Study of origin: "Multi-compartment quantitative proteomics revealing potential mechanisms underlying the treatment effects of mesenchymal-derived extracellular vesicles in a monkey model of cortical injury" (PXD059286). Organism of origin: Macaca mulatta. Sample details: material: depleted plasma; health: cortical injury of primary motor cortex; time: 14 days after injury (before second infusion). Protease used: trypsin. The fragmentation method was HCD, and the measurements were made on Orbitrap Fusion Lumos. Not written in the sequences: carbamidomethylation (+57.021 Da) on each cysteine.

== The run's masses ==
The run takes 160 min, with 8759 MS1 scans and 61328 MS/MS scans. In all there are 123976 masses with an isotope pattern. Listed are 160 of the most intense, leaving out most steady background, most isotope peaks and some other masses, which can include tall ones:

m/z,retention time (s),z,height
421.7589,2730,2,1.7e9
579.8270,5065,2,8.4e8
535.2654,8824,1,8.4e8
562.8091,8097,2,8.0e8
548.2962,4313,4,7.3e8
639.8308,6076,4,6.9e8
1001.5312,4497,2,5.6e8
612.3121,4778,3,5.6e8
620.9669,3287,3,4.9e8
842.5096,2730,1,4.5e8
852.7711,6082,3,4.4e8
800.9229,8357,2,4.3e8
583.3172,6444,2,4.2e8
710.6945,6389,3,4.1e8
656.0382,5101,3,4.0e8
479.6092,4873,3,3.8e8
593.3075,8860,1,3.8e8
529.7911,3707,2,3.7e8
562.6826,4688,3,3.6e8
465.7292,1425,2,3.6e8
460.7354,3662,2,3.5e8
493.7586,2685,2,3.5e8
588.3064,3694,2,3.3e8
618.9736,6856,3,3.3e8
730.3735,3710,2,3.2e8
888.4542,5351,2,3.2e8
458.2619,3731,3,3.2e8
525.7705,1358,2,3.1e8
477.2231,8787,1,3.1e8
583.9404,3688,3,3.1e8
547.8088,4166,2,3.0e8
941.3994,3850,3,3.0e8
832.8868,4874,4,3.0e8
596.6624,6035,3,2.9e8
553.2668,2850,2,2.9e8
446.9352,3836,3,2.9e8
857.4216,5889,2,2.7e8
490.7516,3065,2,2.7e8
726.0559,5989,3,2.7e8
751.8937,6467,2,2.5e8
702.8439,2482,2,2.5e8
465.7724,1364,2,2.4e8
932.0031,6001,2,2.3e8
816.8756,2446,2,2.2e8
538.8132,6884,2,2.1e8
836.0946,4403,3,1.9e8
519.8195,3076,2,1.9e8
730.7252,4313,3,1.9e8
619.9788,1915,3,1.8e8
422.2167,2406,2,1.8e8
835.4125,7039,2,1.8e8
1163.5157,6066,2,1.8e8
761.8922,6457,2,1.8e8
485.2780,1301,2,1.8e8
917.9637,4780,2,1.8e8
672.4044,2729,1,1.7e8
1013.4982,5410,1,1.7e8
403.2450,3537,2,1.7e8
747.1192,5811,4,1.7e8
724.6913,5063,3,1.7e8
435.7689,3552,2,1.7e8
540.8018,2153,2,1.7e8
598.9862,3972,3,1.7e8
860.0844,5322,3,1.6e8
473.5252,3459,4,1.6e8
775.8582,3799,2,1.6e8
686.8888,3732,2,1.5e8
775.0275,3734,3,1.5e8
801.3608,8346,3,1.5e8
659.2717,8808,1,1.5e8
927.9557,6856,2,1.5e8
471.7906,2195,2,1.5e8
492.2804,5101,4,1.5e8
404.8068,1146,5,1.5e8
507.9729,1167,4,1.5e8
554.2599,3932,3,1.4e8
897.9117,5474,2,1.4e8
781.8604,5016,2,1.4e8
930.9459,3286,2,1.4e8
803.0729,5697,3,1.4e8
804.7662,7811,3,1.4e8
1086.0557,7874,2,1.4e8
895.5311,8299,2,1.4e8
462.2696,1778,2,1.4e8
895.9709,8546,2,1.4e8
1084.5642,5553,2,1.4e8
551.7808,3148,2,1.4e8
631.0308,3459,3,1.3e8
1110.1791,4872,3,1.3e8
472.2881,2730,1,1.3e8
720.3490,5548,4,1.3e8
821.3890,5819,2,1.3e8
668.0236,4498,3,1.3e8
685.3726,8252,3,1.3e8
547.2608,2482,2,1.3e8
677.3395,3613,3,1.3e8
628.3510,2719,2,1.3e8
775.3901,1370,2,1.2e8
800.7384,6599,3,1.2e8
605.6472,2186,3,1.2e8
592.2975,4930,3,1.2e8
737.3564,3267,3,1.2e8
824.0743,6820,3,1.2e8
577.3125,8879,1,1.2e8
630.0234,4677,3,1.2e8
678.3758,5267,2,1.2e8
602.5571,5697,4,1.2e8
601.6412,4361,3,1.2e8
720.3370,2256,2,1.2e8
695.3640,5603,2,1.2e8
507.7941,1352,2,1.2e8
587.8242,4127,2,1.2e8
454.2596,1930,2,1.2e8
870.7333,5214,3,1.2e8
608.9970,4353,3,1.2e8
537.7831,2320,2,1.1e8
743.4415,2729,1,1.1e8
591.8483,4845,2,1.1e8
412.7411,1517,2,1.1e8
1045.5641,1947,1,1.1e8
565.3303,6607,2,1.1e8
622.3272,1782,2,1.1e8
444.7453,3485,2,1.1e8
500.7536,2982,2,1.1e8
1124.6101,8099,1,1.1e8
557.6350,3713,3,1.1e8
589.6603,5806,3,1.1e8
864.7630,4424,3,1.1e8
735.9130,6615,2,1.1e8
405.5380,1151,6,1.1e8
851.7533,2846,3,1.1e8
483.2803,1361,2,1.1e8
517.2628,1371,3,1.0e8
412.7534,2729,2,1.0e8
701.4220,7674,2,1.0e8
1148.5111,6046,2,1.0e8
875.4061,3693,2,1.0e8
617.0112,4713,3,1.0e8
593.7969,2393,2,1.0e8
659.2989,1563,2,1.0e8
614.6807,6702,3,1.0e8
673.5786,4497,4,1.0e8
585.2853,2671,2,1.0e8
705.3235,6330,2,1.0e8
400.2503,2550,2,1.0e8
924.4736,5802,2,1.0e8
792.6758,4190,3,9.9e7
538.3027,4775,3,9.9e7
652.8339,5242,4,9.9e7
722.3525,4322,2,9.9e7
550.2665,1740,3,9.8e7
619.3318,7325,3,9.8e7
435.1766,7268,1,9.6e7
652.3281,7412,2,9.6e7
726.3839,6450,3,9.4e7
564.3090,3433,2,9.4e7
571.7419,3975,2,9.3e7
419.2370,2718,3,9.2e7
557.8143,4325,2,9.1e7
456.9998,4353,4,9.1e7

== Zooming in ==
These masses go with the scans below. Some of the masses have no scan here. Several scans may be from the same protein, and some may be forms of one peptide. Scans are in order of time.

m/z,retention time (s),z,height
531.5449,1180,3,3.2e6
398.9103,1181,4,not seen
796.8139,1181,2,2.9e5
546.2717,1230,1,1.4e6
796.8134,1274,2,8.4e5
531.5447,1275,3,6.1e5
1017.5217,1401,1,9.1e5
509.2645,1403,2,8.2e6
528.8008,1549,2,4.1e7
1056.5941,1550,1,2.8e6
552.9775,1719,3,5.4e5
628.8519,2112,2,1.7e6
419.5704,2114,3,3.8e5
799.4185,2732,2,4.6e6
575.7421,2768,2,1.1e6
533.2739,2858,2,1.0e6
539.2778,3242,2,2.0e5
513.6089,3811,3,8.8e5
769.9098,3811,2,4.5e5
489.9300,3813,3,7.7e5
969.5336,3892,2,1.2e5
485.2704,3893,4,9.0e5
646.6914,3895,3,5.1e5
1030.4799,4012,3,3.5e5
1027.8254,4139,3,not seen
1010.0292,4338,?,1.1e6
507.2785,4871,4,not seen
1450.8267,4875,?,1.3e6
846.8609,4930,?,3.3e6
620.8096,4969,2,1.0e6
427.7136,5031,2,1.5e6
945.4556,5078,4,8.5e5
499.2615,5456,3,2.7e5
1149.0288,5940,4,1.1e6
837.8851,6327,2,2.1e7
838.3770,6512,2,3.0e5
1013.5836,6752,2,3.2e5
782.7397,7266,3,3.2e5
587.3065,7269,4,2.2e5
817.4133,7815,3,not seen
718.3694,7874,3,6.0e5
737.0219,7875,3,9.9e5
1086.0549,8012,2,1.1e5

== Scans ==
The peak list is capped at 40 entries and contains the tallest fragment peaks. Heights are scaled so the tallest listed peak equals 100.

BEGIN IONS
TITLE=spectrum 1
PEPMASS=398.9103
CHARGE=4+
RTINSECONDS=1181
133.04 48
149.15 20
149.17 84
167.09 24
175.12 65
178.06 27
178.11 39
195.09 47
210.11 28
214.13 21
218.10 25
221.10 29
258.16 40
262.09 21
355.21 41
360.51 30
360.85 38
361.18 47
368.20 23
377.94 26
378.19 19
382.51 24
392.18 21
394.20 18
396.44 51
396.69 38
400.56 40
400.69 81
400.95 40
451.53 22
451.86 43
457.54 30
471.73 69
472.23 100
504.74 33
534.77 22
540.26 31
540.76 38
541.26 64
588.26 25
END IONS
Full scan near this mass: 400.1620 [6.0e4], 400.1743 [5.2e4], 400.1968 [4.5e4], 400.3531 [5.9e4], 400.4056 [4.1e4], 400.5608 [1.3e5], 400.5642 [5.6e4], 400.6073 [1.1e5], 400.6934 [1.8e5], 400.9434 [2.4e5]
Peak assignments: 175.12 [y1], 210.11 [y3(2+)], 258.16 [y2-64], 355.21 [y3-64], 178.11 [y3-64(2+)], 400.69 [y6-18(2+)], 133.04 [a1]
Best candidate: CCEHGMRENPM[Oxidation]R
Match probability: 50%
Next best: CCEHGM[Oxidation]RENPMR (10%)

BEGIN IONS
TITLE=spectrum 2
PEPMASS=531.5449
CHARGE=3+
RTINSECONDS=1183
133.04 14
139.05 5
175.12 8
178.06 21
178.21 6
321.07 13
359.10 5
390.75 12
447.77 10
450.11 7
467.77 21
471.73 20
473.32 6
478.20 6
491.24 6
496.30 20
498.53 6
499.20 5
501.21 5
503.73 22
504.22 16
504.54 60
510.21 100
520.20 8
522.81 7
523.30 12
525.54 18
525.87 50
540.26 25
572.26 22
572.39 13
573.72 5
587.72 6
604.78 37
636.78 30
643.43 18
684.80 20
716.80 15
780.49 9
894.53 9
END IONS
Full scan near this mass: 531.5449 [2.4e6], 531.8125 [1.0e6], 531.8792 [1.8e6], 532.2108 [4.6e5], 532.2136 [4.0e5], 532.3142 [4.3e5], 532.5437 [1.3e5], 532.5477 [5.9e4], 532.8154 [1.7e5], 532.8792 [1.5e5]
Peak assignments: 175.12 [y1], 503.73 [y8(2+)], 572.26 [y9(2+)], 636.78 [y10(2+)], 716.80 [y11(2+)], 478.20 [y11(3+)], 321.07 [b2], 450.11 [b3], 587.72 [b9(2+)], 471.73 [y8-64(2+)], 540.26 [y9-64(2+)], 604.78 [y10-64(2+)], 684.80 [y11-64(2+)], 133.04 [a1], 510.21 [precursor-64(3+)], 525.54 [precursor-18(3+)], 525.87 [precursor-17(3+)]
Best candidate: CCEHGMRENPM[Oxidation]R
Match probability: 90%
Next best: CCEHGM[Oxidation]RENPMR (10%)

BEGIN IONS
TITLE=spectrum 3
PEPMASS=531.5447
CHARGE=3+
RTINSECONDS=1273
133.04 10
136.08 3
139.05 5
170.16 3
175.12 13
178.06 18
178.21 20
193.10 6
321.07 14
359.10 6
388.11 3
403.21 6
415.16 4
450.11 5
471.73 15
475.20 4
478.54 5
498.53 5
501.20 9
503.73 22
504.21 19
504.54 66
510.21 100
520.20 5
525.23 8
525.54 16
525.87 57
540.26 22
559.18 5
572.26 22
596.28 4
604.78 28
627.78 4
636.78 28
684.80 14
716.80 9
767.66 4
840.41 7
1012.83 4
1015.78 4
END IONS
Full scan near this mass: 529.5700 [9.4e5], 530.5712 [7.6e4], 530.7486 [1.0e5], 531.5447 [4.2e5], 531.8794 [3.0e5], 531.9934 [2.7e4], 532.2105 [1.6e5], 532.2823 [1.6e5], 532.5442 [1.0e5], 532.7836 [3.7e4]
Same precursor as scan 2. A modification may sit on another residue here, which would move the fragments between the two sites. Shared peaks include scan 2's b2, b3, y1, y8(2+), y9(2+), y10(2+) and y11(2+).
Peak assignments: 175.12 [y1], 403.21 [y3], 503.73 [y8(2+)], 572.26 [y9(2+)], 636.78 [y10(2+)], 716.80 [y11(2+)], 321.07 [b2], 450.11 [b3], 471.73 [y8-64(2+)], 540.26 [y9-64(2+)], 604.78 [y10-64(2+)], 627.78 [y10-18(2+)], 684.80 [y11-64(2+)], 133.04 [a1], 510.21 [precursor-64(3+)], 525.54 [precursor-18(3+)], 525.87 [precursor-17(3+)]
Best candidate: CCEHGM[Oxidation]RENPMR
Match probability: 98%
Next best: none close

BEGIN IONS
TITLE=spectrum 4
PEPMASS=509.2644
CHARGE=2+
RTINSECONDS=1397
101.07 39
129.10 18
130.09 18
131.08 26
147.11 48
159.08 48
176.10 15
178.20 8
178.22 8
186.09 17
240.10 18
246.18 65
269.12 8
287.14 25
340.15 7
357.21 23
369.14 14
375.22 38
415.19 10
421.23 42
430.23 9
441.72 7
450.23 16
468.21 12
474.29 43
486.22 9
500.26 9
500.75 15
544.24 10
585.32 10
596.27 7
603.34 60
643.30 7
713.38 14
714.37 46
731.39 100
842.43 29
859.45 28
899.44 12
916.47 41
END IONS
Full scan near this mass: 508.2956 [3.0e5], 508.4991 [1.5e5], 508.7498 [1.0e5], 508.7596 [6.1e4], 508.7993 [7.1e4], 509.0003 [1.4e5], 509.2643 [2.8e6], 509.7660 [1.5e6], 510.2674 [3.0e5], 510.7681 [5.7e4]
Peak assignments: 147.11 [y1], 246.18 [y2], 375.22 [y3], 474.29 [y4], 603.34 [y5], 731.39 [y6], 859.45 [y7], 430.23 [y7(2+)], 916.47 [y8], 159.08 [b2], 287.14 [b3], 415.19 [b4], 544.24 [b5], 643.30 [b6], 129.10 [y1-18], 130.09 [y1-17], 357.21 [y3-18], 713.38 [y6-18], 714.37 [y6-17], 842.43 [y7-17], 421.23 [y7-18(2+)], 899.44 [y8-17], 450.23 [y8-17(2+)], 269.12 [b3-18], 131.08 [a2], 500.26 [precursor-18(2+)], 500.75 [precursor-17(2+)], 186.09 [GQ internal], 486.22 [QEVE internal], 101.07 [imm. Q]
Best candidate: TGQQEVEVK
Match probability: 99%
Next best: none close

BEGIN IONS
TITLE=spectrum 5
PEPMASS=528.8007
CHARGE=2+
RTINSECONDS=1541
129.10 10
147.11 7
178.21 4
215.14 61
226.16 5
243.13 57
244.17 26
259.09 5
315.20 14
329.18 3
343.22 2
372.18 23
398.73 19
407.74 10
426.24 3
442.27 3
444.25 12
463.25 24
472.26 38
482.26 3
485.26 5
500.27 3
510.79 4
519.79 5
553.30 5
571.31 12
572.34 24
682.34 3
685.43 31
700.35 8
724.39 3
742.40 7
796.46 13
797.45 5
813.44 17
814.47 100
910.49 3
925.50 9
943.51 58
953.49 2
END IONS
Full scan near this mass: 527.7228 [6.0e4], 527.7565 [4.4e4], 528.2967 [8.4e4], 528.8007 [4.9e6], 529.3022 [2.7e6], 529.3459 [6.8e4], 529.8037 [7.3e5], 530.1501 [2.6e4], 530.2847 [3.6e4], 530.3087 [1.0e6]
Peak assignments: 147.11 [y1], 244.17 [y2], 315.20 [y3], 444.25 [y4], 572.34 [y5], 685.43 [y6], 343.22 [y6(2+)], 814.47 [y7], 407.74 [y7(2+)], 943.51 [y8], 472.26 [y8(2+)], 243.13 [b2], 372.18 [b3], 485.26 [b4], 742.40 [b6], 813.44 [b7], 910.49 [b8], 129.10 [y1-18], 226.16 [y2-18], 426.24 [y4-18], 796.46 [y7-18], 797.45 [y7-17], 398.73 [y7-18(2+)], 925.50 [y8-18], 463.25 [y8-18(2+)], 724.39 [b6-18], 215.14 [a2], 519.79 [precursor-18(2+)], 259.09 [EE internal], 329.18 [KEA internal], 442.27 [LKEA internal], 500.27 [EELK internal]
Best candidate: IEELKEAPK
Match probability: 99%
Next best: none close

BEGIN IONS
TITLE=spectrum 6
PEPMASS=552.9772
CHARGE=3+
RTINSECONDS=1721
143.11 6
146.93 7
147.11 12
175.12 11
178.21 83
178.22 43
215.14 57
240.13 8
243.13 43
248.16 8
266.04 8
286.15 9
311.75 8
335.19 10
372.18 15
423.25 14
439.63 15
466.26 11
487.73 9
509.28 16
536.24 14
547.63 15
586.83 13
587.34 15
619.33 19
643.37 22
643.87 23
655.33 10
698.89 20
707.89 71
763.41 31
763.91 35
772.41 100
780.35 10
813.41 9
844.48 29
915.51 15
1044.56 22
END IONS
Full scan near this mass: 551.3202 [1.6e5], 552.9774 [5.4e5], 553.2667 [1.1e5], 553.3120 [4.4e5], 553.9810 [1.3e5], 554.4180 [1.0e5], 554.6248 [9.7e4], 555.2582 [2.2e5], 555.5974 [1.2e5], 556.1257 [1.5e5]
Relative to scan 5, the neutral mass is about 600.32 Da heavier. Recurring here: that scan's b2, b3 and y1. Shifted by that mass, divided by the ion's charge: that scan's y2 to 844.48 (y8 here), y3 to 915.51 (y9 here), y4 to 1044.56 (y10 here), y6(2+) to 643.37 (y12(2+) here), y7(2+) to 707.89 (y13(2+) here).
Peak assignments: 147.11 [y1], 248.16 [y2], 335.19 [y3], 619.33 [y6], 844.48 [y8], 915.51 [y9], 1044.56 [y10], 586.83 [y11(2+)], 643.37 [y12(2+)], 707.89 [y13(2+)], 772.41 [y14(2+)], 243.13 [b2], 372.18 [b3], 813.41 [b7], 698.89 [y13-18(2+)], 763.41 [y14-18(2+)], 763.91 [y14-17(2+)], 215.14 [a2], 587.34 [y11(2+) isotope], 643.87 [y12(2+) isotope]
Best candidate: IEELKEAPKNGISTK
Match probability: 99%
Next best: none close

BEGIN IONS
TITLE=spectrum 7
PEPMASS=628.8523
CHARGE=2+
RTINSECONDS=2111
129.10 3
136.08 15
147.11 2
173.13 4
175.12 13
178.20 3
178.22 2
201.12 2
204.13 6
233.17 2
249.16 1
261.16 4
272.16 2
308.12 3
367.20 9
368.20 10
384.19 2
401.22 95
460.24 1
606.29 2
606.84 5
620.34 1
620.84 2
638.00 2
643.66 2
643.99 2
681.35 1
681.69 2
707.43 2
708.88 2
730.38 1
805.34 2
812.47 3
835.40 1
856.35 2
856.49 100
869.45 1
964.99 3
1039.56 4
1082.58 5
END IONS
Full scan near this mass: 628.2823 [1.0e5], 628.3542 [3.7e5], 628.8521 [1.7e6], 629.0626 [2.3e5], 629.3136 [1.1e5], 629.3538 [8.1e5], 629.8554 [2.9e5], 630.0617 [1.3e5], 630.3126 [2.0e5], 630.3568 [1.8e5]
Peak assignments: 175.12 [y1], 401.22 [y3], 730.38 [y6], 201.12 [b2], 272.16 [b3], 856.49 [b8], 1082.58 [b10], 384.19 [y3-17], 869.45 [y7-17], 1039.56 [y9-17], 173.13 [a2], 620.34 [precursor-17(2+)], 620.84 [precursor-17(2+) isotope]
Best candidate: TVAVRTLDPER
Match probability: 99%
Next best: none close

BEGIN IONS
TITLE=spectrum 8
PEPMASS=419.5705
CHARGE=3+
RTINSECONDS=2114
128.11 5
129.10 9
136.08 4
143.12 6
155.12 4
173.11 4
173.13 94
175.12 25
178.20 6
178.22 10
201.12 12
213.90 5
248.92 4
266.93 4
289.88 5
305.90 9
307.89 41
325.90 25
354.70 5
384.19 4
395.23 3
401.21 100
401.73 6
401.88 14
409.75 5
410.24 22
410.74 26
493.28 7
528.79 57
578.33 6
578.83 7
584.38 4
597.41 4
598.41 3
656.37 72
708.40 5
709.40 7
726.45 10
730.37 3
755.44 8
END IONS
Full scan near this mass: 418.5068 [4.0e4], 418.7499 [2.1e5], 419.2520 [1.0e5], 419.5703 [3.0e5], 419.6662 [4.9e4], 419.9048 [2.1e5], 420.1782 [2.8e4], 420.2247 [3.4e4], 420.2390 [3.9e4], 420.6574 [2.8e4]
Same neutral mass as scan 7, at another charge and at about the same time. Recurring here: scan 7's b2, y1, y3 and y6.
Peak assignments: 175.12 [y1], 401.21 [y3], 730.37 [y6], 493.28 [y8(2+)], 528.79 [y9(2+)], 578.33 [y10(2+)], 201.12 [b2], 384.19 [y3-17], 173.13 [a2], 578.83 [y10(2+) isotope]
Best candidate: TVAVRTLDPER
Match probability: 99%
Next best: none close

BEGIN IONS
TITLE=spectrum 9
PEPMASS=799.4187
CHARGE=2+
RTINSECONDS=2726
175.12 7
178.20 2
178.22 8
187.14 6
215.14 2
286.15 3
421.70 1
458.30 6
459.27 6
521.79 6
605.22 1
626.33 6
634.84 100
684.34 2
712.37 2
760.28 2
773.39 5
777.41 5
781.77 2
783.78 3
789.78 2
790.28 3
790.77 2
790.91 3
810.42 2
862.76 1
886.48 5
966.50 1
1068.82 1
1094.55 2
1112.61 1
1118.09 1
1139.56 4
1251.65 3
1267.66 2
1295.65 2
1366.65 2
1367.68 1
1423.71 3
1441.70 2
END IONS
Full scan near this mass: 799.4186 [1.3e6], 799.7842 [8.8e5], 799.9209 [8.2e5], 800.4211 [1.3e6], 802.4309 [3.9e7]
Peak assignments: 175.12 [y1], 459.27 [y4], 773.39 [y7], 886.48 [y8], 521.79 [y9(2+)], 634.84 [y11(2+)], 215.14 [b2], 712.37 [b6], 1139.56 [b10], 1295.65 [b12], 1423.71 [b13], 286.15 [y2-17], 1251.65 [y11-17], 626.33 [y11-17(2+)], 1366.65 [y12-17], 187.14 [a2], 1267.66 [a12], 790.91 [precursor-17(2+)]
Best candidate: TLDPERLGQEGVQR
Match probability: 99%
Next best: none close

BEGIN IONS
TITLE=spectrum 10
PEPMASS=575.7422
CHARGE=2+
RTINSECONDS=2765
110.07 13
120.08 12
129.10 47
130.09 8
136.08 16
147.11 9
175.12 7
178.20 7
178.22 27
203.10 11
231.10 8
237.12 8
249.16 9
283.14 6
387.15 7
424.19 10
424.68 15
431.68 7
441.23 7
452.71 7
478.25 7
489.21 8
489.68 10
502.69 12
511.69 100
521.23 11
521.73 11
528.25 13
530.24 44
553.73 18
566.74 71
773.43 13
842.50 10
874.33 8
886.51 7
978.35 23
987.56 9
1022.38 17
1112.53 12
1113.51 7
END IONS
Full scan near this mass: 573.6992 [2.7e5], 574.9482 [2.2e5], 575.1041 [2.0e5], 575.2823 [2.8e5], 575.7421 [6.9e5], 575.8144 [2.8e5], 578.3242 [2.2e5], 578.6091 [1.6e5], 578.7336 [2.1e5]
Peak assignments: 147.11 [y1], 387.15 [y6(2+)], 874.33 [y7], 129.10 [y1-18], 130.09 [y1-17], 489.21 [y4-18], 249.16 [a2], 566.74 [precursor-18(2+)], 136.08 [imm. Y]
Best candidate: YITLDEACK + a calcium ion in place of two protons (+37.947 Da) (site open)
Match probability: 40%
Next best: none close

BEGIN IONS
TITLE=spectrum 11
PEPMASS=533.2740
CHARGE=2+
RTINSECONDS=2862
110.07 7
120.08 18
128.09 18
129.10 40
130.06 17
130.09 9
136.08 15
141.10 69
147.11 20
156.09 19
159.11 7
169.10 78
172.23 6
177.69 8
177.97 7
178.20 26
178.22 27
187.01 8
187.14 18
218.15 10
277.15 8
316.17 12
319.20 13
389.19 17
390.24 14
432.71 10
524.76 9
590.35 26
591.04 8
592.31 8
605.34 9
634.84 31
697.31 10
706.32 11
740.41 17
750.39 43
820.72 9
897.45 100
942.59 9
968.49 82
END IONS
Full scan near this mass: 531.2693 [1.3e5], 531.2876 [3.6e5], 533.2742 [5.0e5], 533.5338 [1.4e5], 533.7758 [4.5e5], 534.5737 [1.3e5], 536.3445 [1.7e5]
Peak assignments: 147.11 [y1], 218.15 [y2], 319.20 [y3], 390.24 [y4], 590.35 [y6], 750.39 [y7], 897.45 [y8], 968.49 [y9], 169.10 [b2], 316.17 [b3], 129.10 [y1-18], 130.09 [y1-17], 141.10 [a2], 524.76 [precursor-17(2+)], 120.08 [imm. F]
Best candidate: PAFCSLATAK
Match probability: 99%
Next best: none close

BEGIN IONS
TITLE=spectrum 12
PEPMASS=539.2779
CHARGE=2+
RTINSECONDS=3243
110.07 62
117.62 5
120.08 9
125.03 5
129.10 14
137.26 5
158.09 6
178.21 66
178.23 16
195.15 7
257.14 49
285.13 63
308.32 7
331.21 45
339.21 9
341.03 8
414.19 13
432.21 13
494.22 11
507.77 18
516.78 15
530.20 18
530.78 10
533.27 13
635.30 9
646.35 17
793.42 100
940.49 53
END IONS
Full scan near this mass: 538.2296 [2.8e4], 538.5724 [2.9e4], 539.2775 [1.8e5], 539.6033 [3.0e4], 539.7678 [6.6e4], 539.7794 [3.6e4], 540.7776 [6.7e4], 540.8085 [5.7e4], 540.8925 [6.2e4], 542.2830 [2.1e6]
Peak assignments: 331.21 [y3], 533.27 [y5], 646.35 [y6], 793.42 [y7], 940.49 [y8], 285.13 [b2], 432.21 [b3], 158.09 [y1-17], 414.19 [b3-18], 257.14 [a2], 110.07 [imm. H], 120.08 [imm. F]
Best candidate: HFFISDGVR
Match probability: 99%
Next best: none close

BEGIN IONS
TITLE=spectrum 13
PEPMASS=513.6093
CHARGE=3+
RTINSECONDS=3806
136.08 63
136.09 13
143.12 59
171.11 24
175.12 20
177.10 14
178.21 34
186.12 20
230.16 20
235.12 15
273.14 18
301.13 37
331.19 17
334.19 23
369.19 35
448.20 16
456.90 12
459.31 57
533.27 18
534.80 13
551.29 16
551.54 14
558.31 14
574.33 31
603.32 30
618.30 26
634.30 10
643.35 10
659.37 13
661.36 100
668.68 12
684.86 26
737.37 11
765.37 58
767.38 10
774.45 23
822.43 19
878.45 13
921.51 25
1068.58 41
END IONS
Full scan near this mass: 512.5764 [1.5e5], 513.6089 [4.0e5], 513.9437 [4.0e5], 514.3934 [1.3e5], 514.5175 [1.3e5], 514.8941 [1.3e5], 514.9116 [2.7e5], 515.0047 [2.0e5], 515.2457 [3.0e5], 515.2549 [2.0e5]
Peak assignments: 459.31 [y4], 230.16 [y4(2+)], 574.33 [y5], 661.36 [y6], 331.19 [y6(2+)], 774.45 [y7], 921.51 [y8], 1068.58 [y9], 534.80 [y9(2+)], 603.32 [y10(2+)], 684.86 [y11(2+)], 456.90 [y11(3+)], 171.11 [b2], 618.30 [b5], 765.37 [b6], 878.45 [b7], 643.35 [y6-18], 143.12 [a2], 737.37 [a6], 273.14 [YH-28 internal], 301.13 [YH internal], 448.20 [YHF internal], 136.08 [imm. Y]
Best candidate: AVYHFFISDGVRK
Match probability: 99%
Next best: none close

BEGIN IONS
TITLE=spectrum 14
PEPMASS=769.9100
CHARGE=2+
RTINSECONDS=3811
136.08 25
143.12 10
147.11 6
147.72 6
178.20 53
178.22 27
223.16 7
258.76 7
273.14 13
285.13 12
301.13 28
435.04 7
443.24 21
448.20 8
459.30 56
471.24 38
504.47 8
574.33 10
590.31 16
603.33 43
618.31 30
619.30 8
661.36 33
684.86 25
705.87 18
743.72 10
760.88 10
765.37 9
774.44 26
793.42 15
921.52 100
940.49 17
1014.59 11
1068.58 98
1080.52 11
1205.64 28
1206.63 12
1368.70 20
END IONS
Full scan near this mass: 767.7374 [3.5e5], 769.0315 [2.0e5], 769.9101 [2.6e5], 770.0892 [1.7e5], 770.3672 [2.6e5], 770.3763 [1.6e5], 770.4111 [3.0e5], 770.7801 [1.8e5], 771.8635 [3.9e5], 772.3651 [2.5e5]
Same neutral mass as scan 13, in a different charge state and at about the same time. Shared peaks include scan 13's y4, y5, y6, y7, y8, y9, y10(2+) and y11(2+).
Peak assignments: 147.11 [y1], 459.30 [y4], 574.33 [y5], 661.36 [y6], 774.44 [y7], 921.52 [y8], 1068.58 [y9], 1205.64 [y10], 603.33 [y10(2+)], 1368.70 [y11], 684.86 [y11(2+)], 471.24 [b4], 618.31 [b5], 765.37 [b6], 1080.52 [b9], 143.12 [a2], 443.24 [a4], 590.31 [a5], 273.14 [YH-28 internal], 285.13 [HF internal], 301.13 [YH internal], 448.20 [YHF internal], 136.08 [imm. Y]
Best candidate: AVYHFFISDGVRK
Match probability: 99%
Next best: none close

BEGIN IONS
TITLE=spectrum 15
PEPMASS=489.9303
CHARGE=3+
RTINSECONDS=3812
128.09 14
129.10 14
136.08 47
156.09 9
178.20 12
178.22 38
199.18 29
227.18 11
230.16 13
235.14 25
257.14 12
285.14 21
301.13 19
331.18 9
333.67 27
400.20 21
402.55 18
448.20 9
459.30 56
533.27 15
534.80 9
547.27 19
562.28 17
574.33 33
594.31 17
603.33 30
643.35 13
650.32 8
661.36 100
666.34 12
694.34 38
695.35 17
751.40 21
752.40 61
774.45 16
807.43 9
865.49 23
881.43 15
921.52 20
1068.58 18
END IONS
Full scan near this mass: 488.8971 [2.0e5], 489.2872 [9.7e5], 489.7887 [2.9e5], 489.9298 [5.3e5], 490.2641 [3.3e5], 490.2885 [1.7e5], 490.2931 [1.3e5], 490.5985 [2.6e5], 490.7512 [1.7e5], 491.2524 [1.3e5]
Against scan 14, the neutral mass is about 71.04 Da lighter. Shared peaks include that scan's y4, y5, y6, y7, y8, y9 and y10(2+). Moved by the same mass: scan 14's b4 to 400.20 (b3 here), b5 to 547.27 (b4 here), b6 to 694.34 (b5 here).
Peak assignments: 459.30 [y4], 230.16 [y4(2+)], 574.33 [y5], 661.36 [y6], 331.18 [y6(2+)], 774.45 [y7], 921.52 [y8], 1068.58 [y9], 534.80 [y9(2+)], 603.33 [y10(2+)], 402.55 [y10(3+)], 400.20 [b3], 547.27 [b4], 694.34 [b5], 807.43 [b6], 129.10 [y1-18], 643.35 [y6-18], 235.14 [a2], 666.34 [a5], 257.14 [HF-28 internal], 285.14 [HF internal], 301.13 [YH internal], 448.20 [YHF internal], 136.08 [imm. Y]
Best candidate: VYHFFISDGVRK
Match probability: 99%
Next best: none close

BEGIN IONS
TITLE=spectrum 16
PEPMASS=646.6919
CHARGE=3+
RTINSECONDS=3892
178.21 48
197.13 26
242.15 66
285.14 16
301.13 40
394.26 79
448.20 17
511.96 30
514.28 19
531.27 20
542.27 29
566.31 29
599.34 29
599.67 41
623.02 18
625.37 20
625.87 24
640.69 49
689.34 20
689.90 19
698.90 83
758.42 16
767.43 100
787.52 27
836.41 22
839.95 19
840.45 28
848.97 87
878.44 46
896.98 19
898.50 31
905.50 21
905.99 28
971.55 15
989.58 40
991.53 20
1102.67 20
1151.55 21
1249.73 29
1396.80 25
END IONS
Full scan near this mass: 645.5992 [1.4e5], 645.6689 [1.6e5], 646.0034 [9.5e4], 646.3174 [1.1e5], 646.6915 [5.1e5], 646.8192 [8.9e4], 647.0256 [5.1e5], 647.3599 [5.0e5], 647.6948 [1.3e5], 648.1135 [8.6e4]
Peak assignments: 787.52 [y7], 394.26 [y7(2+)], 989.58 [y9], 1102.67 [y10], 1249.73 [y11], 625.37 [y11(2+)], 1396.80 [y12], 698.90 [y12(2+)], 767.43 [y13(2+)], 848.97 [y14(2+)], 566.31 [y14(3+)], 898.50 [y15(2+)], 599.34 [y15(3+)], 623.02 [y16(3+)], 242.15 [b3], 542.27 [b5], 689.34 [b6], 836.41 [b7], 1151.55 [b10], 689.90 [y12-18(2+)], 758.42 [y13-18(2+)], 840.45 [y14-17(2+)], 514.28 [a5], 640.69 [precursor-18(3+)], 285.14 [HF internal], 301.13 [YH internal], 448.20 [YHF internal], 599.67 [y15(3+) isotope], 625.87 [y11(2+) isotope]
Best candidate: AAVYHFFISDGVRKSLK
Match probability: 99%
Next best: none close

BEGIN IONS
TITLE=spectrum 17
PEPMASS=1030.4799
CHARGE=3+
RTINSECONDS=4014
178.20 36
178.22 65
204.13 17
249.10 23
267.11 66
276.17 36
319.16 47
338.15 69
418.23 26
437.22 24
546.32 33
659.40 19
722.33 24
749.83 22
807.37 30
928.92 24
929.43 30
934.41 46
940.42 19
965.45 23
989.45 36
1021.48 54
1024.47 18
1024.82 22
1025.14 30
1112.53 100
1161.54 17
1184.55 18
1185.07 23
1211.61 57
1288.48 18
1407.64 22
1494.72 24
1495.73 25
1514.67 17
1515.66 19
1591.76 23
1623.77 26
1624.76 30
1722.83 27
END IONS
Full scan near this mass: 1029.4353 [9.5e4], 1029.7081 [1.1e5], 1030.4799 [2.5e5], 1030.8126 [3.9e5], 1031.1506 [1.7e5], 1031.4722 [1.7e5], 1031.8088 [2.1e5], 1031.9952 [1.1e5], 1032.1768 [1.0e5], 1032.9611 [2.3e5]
Peak assignments: 276.17 [y2], 722.33 [y6], 934.41 [y8], 1161.54 [y10], 749.83 [y13(2+)], 989.45 [y18(2+)], 1112.53 [b10], 1211.61 [b11], 1591.76 [b15], 1184.55 [b22(2+)], 1407.64 [b26(2+)], 1024.47 [precursor-18(3+)], 1024.82 [precursor-17(3+)]
Best candidate: LGQEGVQREDVPPADLSDQVPDTESETR with a sodium ion in place of a proton (+21.982 Da); the site is not settled
Match probability: 40%
Next best: none close

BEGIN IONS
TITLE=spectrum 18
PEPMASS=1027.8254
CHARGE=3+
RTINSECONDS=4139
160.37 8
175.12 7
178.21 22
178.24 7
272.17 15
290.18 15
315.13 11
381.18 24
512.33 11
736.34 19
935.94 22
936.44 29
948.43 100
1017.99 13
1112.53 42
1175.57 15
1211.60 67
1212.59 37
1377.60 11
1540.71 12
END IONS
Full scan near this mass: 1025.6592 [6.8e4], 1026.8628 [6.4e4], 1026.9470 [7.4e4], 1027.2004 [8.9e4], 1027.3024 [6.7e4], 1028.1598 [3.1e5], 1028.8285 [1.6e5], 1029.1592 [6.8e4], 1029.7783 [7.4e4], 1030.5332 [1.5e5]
Peak assignments: 290.18 [y2], 736.34 [y6], 948.43 [y8], 1175.57 [y10], 1377.60 [y12], 935.94 [y17(2+)], 1112.53 [b10], 1211.60 [b11], 1017.99 [b19(2+)], 272.17 [y2-18], 315.13 [GQE internal], 381.18 [PPAD internal]
Best candidate: LGQEGVQREDVPPADLSDQVPDTESETR[Methyl]
Match probability: 15%
Next best: LGQEGVQREDVPPADLSDQVPDTE[Methyl]SETR (10%); LGQEGVQREDVPPADLSDQVPDTESE[Methyl]TR (10%)

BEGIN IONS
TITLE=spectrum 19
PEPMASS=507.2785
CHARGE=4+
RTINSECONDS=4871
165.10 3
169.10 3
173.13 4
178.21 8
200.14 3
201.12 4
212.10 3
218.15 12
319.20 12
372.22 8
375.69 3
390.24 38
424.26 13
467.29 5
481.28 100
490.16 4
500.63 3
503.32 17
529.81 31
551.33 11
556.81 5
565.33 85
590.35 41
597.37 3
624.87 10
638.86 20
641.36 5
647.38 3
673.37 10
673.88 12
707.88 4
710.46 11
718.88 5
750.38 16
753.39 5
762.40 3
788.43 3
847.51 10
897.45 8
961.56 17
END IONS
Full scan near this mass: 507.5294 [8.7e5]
Relative to scan 11, this peptide measures about 960.55 Da heavier. Shared peaks include that scan's y2, y3, y4, y6, y7 and y8.
Peak assignments: 218.15 [y2], 319.20 [y3], 390.24 [y4], 503.32 [y5], 590.35 [y6], 750.38 [y7], 375.69 [y7(2+)], 897.45 [y8], 597.37 [b5], 710.46 [b6], 847.51 [b7], 424.26 [b7(2+)], 961.56 [b8], 481.28 [b8(2+)], 529.81 [b9(2+)], 565.33 [b10(2+)], 638.86 [b11(2+)], 718.88 [b12(2+)], 762.40 [b13(2+)], 200.14 [y2-18], 201.12 [y2-17], 372.22 [y4-18], 556.81 [b10-17(2+)], 753.39 [b13-18(2+)], 169.10 [PA internal], 212.10 [NP internal]
Best candidate: VRVELLHNPAFCSLATAK
Match probability: 99%
Next best: none close

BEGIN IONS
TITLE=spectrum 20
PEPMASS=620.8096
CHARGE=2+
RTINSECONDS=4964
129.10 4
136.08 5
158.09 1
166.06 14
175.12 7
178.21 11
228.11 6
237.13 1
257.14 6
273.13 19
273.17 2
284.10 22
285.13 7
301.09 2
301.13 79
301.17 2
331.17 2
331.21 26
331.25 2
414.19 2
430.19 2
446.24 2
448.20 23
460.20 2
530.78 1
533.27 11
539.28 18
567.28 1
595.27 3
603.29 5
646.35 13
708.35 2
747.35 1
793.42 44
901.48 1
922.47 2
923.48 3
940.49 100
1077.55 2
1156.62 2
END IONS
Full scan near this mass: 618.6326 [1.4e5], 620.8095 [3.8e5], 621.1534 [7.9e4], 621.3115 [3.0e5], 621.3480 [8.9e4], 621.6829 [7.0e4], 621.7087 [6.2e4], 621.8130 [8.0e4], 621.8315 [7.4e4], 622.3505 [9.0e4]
Compared with scan 12, this peptide measures about 163.06 Da heavier. Shared peaks include that scan's y3, y5, y6, y7 and y8. Shifted by that mass: that scan's b2 to 448.20 (b3 here), b3 to 595.27 (b4 here).
Peak assignments: 175.12 [y1], 331.21 [y3], 446.24 [y4], 533.27 [y5], 646.35 [y6], 793.42 [y7], 940.49 [y8], 1077.55 [y9], 539.28 [y9(2+)], 301.13 [b2], 448.20 [b3], 595.27 [b4], 708.35 [b5], 158.09 [y1-17], 430.19 [b3-18], 273.13 [a2], 567.28 [a4], 257.14 [HF-28 internal], 285.13 [HF internal], 136.08 [imm. Y]
Best candidate: YHFFISDGVR
Match probability: 99%
Next best: none close

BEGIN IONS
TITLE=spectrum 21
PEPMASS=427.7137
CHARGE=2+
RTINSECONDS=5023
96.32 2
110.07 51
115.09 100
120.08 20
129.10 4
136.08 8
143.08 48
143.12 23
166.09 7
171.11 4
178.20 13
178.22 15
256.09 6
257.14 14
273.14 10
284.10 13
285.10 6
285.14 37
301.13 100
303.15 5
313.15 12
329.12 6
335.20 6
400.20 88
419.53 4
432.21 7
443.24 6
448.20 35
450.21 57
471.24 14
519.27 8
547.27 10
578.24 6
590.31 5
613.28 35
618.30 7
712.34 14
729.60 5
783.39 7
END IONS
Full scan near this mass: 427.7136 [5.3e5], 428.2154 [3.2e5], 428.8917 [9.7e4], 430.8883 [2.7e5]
Peak assignments: 166.09 [y1], 313.15 [y2], 450.21 [y3], 613.28 [y4], 712.34 [y5], 783.39 [y6], 143.08 [b2], 432.21 [y3-18], 115.09 [a2], 143.12 [AV-28 internal], 171.11 [AV internal], 257.14 [HF-28 internal], 273.14 [YH-28 internal], 285.14 [HF internal], 301.13 [YH internal], 400.20 [VYH internal], 448.20 [YHF internal], 471.24 [AVYH internal], 547.27 [VYHF internal], 110.07 [imm. H], 120.08 [imm. F], 136.08 [imm. Y]
Best candidate: AAVYHFF
Match probability: 99%
Next best: none close

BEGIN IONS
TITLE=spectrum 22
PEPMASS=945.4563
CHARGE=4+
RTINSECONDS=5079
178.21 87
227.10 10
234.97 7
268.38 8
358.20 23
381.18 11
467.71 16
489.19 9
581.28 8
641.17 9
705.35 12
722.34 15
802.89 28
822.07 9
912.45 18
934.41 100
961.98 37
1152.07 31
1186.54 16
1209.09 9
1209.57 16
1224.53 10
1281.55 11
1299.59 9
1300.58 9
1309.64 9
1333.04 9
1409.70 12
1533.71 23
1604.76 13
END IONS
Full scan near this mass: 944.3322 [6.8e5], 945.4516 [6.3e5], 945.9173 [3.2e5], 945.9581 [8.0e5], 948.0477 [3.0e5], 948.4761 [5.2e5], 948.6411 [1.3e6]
Peak assignments: 722.34 [y6], 934.41 [y8], 467.71 [y8(2+)], 581.28 [y10(2+)], 912.45 [b16(2+)], 961.98 [b17(2+)], 1152.07 [b21(2+)], 1309.64 [b24(2+)], 227.10 [PE internal], 381.18 [PPAD internal]
Best candidate: TLDPERLGQEGVQREDVPPADLSDQVPDTESETR
Match probability: 60%
Next best: none close

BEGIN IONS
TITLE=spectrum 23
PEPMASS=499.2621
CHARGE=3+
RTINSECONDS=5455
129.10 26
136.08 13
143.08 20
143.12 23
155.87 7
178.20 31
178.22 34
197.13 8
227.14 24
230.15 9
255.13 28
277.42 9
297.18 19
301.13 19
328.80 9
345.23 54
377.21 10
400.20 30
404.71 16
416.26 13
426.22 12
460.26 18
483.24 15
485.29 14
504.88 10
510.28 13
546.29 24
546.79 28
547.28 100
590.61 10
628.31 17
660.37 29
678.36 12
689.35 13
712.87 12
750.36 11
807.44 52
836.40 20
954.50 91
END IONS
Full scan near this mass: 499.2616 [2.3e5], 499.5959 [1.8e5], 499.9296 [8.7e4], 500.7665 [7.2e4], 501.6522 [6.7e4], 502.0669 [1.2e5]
Against scan 16, the neutral mass is about 442.29 Da lighter. The peaks in common include that scan's b6 and b7. Moved by the same mass: scan 16's y7 to 345.23 (y3 here), y9 to 547.28 (y5 here), y10 to 660.37 (y6 here), y11 to 807.44 (y7 here), y12 to 954.50 (y8 here).
Peak assignments: 345.23 [y3], 460.26 [y4], 547.28 [y5], 660.37 [y6], 807.44 [y7], 954.50 [y8], 546.29 [y9(2+)], 712.87 [y12(2+)], 143.08 [b2], 689.35 [b6], 836.40 [b7], 301.13 [YH internal], 400.20 [VYH internal], 136.08 [imm. Y], 546.79 [y9(2+) isotope]
Best candidate: AAVYHFFISDGVR[Methyl]
Match probability: 85%
Next best: none close

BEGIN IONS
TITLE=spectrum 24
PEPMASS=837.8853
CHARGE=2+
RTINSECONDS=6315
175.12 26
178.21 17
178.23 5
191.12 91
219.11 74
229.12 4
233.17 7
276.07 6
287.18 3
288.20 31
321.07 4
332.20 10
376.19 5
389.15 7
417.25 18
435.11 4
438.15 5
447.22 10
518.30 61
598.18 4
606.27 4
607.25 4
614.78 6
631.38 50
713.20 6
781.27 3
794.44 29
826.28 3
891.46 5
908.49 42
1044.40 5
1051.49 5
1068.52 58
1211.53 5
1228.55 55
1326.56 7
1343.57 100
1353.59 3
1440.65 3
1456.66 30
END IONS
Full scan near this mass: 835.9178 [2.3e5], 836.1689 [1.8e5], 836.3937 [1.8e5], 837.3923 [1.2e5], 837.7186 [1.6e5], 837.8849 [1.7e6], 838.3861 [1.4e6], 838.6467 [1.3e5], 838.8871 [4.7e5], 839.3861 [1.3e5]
Peak assignments: 175.12 [y1], 288.20 [y2], 417.25 [y3], 518.30 [y4], 631.38 [y5], 794.44 [y6], 908.49 [y7], 1068.52 [y8], 1228.55 [y9], 614.78 [y9(2+)], 1343.57 [y10], 1456.66 [y11], 219.11 [b2], 332.20 [b3], 447.22 [b4], 607.25 [b5], 1044.40 [b8], 891.46 [y7-17], 1051.49 [y8-17], 1211.53 [y9-17], 606.27 [y9-17(2+)], 1326.56 [y10-17], 191.12 [a2], 229.12 [LD internal], 276.07 [DC internal], 321.07 [CC internal], 376.19 [FLD internal], 389.15 [LDC internal], 435.11 [CCN internal], 438.15 [CNY internal], 598.18 [CCNY internal]
Best candidate: AFLDCCNYITELR
Match probability: 99%
Next best: none close

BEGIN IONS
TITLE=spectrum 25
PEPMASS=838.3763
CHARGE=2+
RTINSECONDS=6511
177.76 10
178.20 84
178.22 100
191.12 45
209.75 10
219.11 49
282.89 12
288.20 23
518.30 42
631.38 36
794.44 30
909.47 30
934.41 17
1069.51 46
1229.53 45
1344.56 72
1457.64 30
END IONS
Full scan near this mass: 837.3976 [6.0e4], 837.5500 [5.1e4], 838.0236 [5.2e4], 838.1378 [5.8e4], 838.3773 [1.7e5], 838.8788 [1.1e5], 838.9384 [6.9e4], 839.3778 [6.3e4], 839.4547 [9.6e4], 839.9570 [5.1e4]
Relative to scan 24, the neutral mass is about 0.98 Da heavier. The peaks in common include that scan's b2, y2, y4, y5 and y6. Moved by the same mass: that scan's y7 to 909.47, y8 to 1069.51, y9 to 1229.53, y10 to 1344.56, y11 to 1457.64.
Peak assignments: 288.20 [y2], 518.30 [y4], 631.38 [y5], 794.44 [y6], 909.47 [y7], 1069.51 [y8], 1229.53 [y9], 1344.56 [y10], 1457.64 [y11], 219.11 [b2], 191.12 [a2]
Best candidate: AFLDCCN[Deamidated]YITELR
Match probability: 99%
Next best: none close

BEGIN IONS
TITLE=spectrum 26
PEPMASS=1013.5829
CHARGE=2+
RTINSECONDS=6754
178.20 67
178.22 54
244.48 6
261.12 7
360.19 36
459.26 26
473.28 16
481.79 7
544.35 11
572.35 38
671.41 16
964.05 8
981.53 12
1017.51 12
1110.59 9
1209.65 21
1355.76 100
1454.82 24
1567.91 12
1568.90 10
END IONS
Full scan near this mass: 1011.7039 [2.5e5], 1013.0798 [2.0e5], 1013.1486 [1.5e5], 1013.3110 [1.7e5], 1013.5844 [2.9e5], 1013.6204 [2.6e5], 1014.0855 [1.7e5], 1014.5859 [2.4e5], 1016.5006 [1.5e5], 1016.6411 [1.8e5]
Peak assignments: 1017.51 [y9], 1355.76 [y12], 1454.82 [y13], 1567.91 [y14], 964.05 [y17(2+)], 360.19 [b3], 459.26 [b4], 572.35 [b5], 671.41 [b6], 544.35 [a5], 261.12 [PY internal], 473.28 [PYVI internal]
Best candidate: VPYVIVPLKTGQQEVEVK
Match probability: 90%
Next best: none close

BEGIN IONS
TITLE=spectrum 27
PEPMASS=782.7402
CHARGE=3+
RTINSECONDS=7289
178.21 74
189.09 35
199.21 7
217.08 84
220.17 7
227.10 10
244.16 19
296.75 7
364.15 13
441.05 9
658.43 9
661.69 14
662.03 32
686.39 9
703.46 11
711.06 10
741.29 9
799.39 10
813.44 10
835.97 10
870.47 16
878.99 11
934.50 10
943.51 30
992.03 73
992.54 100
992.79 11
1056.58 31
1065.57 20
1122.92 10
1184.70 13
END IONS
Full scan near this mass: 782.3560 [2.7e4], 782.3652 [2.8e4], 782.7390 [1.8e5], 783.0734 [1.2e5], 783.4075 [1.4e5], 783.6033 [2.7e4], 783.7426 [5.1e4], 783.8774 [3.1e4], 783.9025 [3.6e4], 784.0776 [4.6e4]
Peak assignments: 244.16 [y2], 943.51 [y8], 1056.58 [y9], 1184.70 [y10], 878.99 [y14(2+)], 992.03 [y16(2+)], 661.69 [y16(3+)], 1065.57 [y17(2+)], 217.08 [b2], 364.15 [b3], 870.47 [y14-17(2+)], 934.50 [y15-18(2+)], 189.09 [a2], 227.10 [PE internal], 662.03 [y16(3+) isotope], 992.54 [y16(2+) isotope]
Best candidate: SEFPESWLWKIEELKEAPK
Match probability: 90%
Next best: none close

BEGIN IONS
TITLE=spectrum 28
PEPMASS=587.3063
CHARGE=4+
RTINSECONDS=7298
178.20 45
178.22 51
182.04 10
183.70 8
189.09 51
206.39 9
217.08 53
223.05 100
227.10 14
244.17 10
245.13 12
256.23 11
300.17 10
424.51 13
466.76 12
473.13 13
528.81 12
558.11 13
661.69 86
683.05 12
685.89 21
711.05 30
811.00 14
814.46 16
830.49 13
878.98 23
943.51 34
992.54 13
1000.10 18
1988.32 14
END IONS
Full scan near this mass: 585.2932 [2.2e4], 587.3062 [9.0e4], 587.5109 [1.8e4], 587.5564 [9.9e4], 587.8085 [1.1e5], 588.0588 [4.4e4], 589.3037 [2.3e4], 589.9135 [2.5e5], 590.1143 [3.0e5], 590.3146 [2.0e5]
Same neutral mass as scan 27, at another charge and at about the same time. Shared peaks include scan 27's b2, y2, y8, y14(2+) and y16(3+).
Peak assignments: 244.17 [y2], 814.46 [y7], 943.51 [y8], 685.89 [y11(2+)], 878.98 [y14(2+)], 661.69 [y16(3+)], 217.08 [b2], 189.09 [a2], 227.10 [PE internal], 245.13 [FP internal], 300.17 [WL internal]
Best candidate: SEFPESWLWKIEELKEAPK
Match probability: 90%
Next best: none close

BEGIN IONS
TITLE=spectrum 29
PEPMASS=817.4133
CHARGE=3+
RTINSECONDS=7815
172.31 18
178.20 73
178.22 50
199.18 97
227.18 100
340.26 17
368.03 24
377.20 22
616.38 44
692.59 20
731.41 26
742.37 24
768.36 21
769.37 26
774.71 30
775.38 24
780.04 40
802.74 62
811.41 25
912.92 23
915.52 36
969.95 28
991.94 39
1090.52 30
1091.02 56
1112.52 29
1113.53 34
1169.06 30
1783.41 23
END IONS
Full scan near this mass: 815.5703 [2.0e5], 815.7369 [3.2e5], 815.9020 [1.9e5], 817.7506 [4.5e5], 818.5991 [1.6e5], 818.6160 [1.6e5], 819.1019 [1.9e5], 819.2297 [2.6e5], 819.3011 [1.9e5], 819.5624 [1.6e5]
Peak assignments: 616.38 [y5], 731.41 [y6], 915.52 [y8], 912.92 [y16(2+)], 991.94 [y18(2+)], 1112.52 [y20(2+)], 1169.06 [y21(2+)], 227.18 [b2], 340.26 [b3], 199.18 [a2], 811.41 [precursor-18(3+)]
Best candidate: ILLQGTPVAQMTEDAIDAERLK + a calcium ion in place of two protons (+37.947 Da) (site open)
Match probability: 40%
Next best: none close

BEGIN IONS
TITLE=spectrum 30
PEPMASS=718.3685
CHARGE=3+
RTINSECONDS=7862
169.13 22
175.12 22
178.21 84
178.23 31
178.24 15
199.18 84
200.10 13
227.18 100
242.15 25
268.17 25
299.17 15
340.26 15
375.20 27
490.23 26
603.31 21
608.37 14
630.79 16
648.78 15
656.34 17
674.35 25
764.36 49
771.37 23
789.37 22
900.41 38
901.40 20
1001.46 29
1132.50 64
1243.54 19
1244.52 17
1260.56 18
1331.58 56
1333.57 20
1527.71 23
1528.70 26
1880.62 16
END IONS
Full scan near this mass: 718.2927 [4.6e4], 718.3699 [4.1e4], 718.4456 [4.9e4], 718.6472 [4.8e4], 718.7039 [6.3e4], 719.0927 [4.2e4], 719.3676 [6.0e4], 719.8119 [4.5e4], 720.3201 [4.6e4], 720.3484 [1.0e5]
Peak assignments: 175.12 [y1], 375.20 [y3], 490.23 [y4], 603.31 [y5], 674.35 [y6], 771.37 [y7], 900.41 [y8], 1001.46 [y9], 1132.50 [y10], 1260.56 [y11], 630.79 [y11(2+)], 1331.58 [y12], 1527.71 [y14], 764.36 [y14(2+)], 227.18 [b2], 340.26 [b3], 656.34 [y6-18], 1243.54 [y11-17], 608.37 [b6-18], 199.18 [a2], 200.10 [AQ internal], 242.15 [LQ internal], 268.17 [PVA internal], 299.17 [LQG internal], 1528.70 [y14 isotope]
Best candidate: ILLQGTPVAQMTED[Dehydrated]AIDAER
Match probability: 60%
Next best: ILLQGTPVAQMTE[Dehydrated]DAIDAER (25%)

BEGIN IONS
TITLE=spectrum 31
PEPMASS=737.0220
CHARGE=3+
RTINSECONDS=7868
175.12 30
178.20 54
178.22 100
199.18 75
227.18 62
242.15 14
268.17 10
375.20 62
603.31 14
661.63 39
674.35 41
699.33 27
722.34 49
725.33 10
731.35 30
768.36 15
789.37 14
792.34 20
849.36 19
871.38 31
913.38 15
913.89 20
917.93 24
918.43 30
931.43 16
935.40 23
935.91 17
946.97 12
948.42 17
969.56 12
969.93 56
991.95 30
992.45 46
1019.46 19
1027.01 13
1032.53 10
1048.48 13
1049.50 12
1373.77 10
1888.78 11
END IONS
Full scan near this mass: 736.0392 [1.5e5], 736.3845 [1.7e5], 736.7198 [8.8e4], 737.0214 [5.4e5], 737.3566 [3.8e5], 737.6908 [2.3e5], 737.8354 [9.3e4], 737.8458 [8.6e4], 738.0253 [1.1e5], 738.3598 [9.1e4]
Peak assignments: no assignments
Best candidate: unknown

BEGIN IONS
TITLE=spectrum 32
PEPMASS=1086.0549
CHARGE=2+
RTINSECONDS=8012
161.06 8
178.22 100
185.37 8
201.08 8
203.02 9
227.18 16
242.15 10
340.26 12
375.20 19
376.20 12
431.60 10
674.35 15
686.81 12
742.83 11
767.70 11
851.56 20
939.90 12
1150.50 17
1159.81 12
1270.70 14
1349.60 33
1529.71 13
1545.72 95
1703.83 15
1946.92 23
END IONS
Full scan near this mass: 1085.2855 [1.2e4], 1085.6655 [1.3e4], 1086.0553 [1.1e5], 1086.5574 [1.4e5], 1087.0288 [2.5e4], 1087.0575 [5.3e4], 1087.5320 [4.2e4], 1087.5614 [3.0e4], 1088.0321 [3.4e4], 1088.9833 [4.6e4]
Peak assignments: 375.20 [y3], 674.35 [y6], 1150.50 [y10], 1349.60 [y12], 1545.72 [y14], 227.18 [b2], 340.26 [b3], 242.15 [LQ internal]
Best candidate: ILLQGTPVAQMTEDAIDAER
Match probability: 90%
Next best: none close

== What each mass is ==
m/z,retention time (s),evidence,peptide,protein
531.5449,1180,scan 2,CCEHGMRENPM[Oxidation]R (site uncertain),Complement C3 (H9EXI6)
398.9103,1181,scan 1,CCEHGMRENPM[Oxidation]R (uncertain),"Complement C3 (H9EXI6), if the peptide is right"
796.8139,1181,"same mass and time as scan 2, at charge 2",CCEHGMRENPM[Oxidation]R (site uncertain),Complement C3 (H9EXI6)
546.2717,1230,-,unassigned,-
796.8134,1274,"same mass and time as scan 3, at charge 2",CCEHGM[Oxidation]RENPMR,Complement C3 (H9EXI6)
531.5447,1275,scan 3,CCEHGM[Oxidation]RENPMR,Complement C3 (H9EXI6)
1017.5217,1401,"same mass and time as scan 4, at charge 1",TGQQEVEVK,Complement C3 (H9EXI6)
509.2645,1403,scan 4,TGQQEVEVK,Complement C3 (H9EXI6)
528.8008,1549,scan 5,IEELKEAPK,Complement C3 (H9EXI6)
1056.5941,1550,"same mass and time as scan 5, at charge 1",IEELKEAPK,Complement C3 (H9EXI6)
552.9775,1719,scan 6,IEELKEAPKNGISTK,Complement C3 (H9EXI6)
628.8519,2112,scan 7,TVAVRTLDPER,Complement C3 (H9EXI6)
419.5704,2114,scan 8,TVAVRTLDPER,Complement C3 (H9EXI6)
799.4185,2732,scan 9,TLDPERLGQEGVQR,Complement C3 (H9EXI6)
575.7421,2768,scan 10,"YITLDEACK and a calcium ion in place of two protons (+37.947 Da), position not fixed by the fragments (only a guess)","Complement C3 (H9EXI6), if the peptide is right"
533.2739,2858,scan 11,PAFCSLATAK,Complement C3 (H9EXI6)
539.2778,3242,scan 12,HFFISDGVR,Complement C3 (H9EXI6)
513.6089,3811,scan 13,AVYHFFISDGVRK,Complement C3 (H9EXI6)
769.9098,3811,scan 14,AVYHFFISDGVRK,Complement C3 (H9EXI6)
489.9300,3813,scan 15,VYHFFISDGVRK,Complement C3 (H9EXI6)
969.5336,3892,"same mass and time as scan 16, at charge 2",AAVYHFFISDGVRKSLK,Complement C3 (H9EXI6)
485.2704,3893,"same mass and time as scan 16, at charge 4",AAVYHFFISDGVRKSLK,Complement C3 (H9EXI6)
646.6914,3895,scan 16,AAVYHFFISDGVRKSLK,Complement C3 (H9EXI6)
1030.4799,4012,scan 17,"LGQEGVQREDVPPADLSDQVPDTESETR plus a sodium ion in place of a proton (+21.982 Da), site not determined (only a guess)","Complement C3 (H9EXI6), if the peptide is right"
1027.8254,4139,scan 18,LGQEGVQREDVPPADLSDQVPDTESETR[Methyl] (only a guess),"Complement C3 (H9EXI6), if the peptide is right"
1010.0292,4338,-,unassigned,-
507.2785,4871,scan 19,VRVELLHNPAFCSLATAK,Complement C3 (H9EXI6)
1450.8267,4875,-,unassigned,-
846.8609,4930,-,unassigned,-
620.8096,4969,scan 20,YHFFISDGVR,Complement C3 (H9EXI6)
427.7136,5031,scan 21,AAVYHFF,Complement C3 (H9EXI6)
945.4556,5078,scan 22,TLDPERLGQEGVQREDVPPADLSDQVPDTESETR (uncertain),"Complement C3 (H9EXI6), if the peptide is right"
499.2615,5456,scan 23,AAVYHFFISDGVR[Methyl],Complement C3 (H9EXI6)
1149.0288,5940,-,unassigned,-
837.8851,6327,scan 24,AFLDCCNYITELR,Complement C3 (H9EXI6)
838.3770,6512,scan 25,AFLDCCN[Deamidated]YITELR,Complement C3 (H9EXI6)
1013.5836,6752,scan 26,VPYVIVPLKTGQQEVEVK,Complement C3 (H9EXI6)
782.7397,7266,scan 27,SEFPESWLWKIEELKEAPK,Complement C3 (H9EXI6)
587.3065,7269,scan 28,SEFPESWLWKIEELKEAPK,Complement C3 (H9EXI6)
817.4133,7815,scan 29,ILLQGTPVAQMTEDAIDAERLK with a calcium ion in place of two protons (+37.947 Da); the site is not settled (only a guess),"Complement C3 (H9EXI6), if the peptide is right"
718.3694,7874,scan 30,ILLQGTPVAQMTED[Dehydrated]AIDAER (site uncertain),Complement C3 (H9EXI6)
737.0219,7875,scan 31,unassigned,-
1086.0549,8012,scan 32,ILLQGTPVAQMTEDAIDAER,Complement C3 (H9EXI6)

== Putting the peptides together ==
- Scans 2, 3, 4, 5, 6, 7, 8, 9, 11, 12, 13, 14, 15, 16, 19, 20, 21, 23, 24, 25, 26, 27, 28, 30 and 32: 19 peptides of Complement C3 (C3, H9EXI6). These scans cover residues 693-704, 723-735, 765-789, 862-879, 896-930, 941-959 and 980-999 of its 1663 residues. Scans 1, 10, 17, 18, 22 and 29 may belong here too.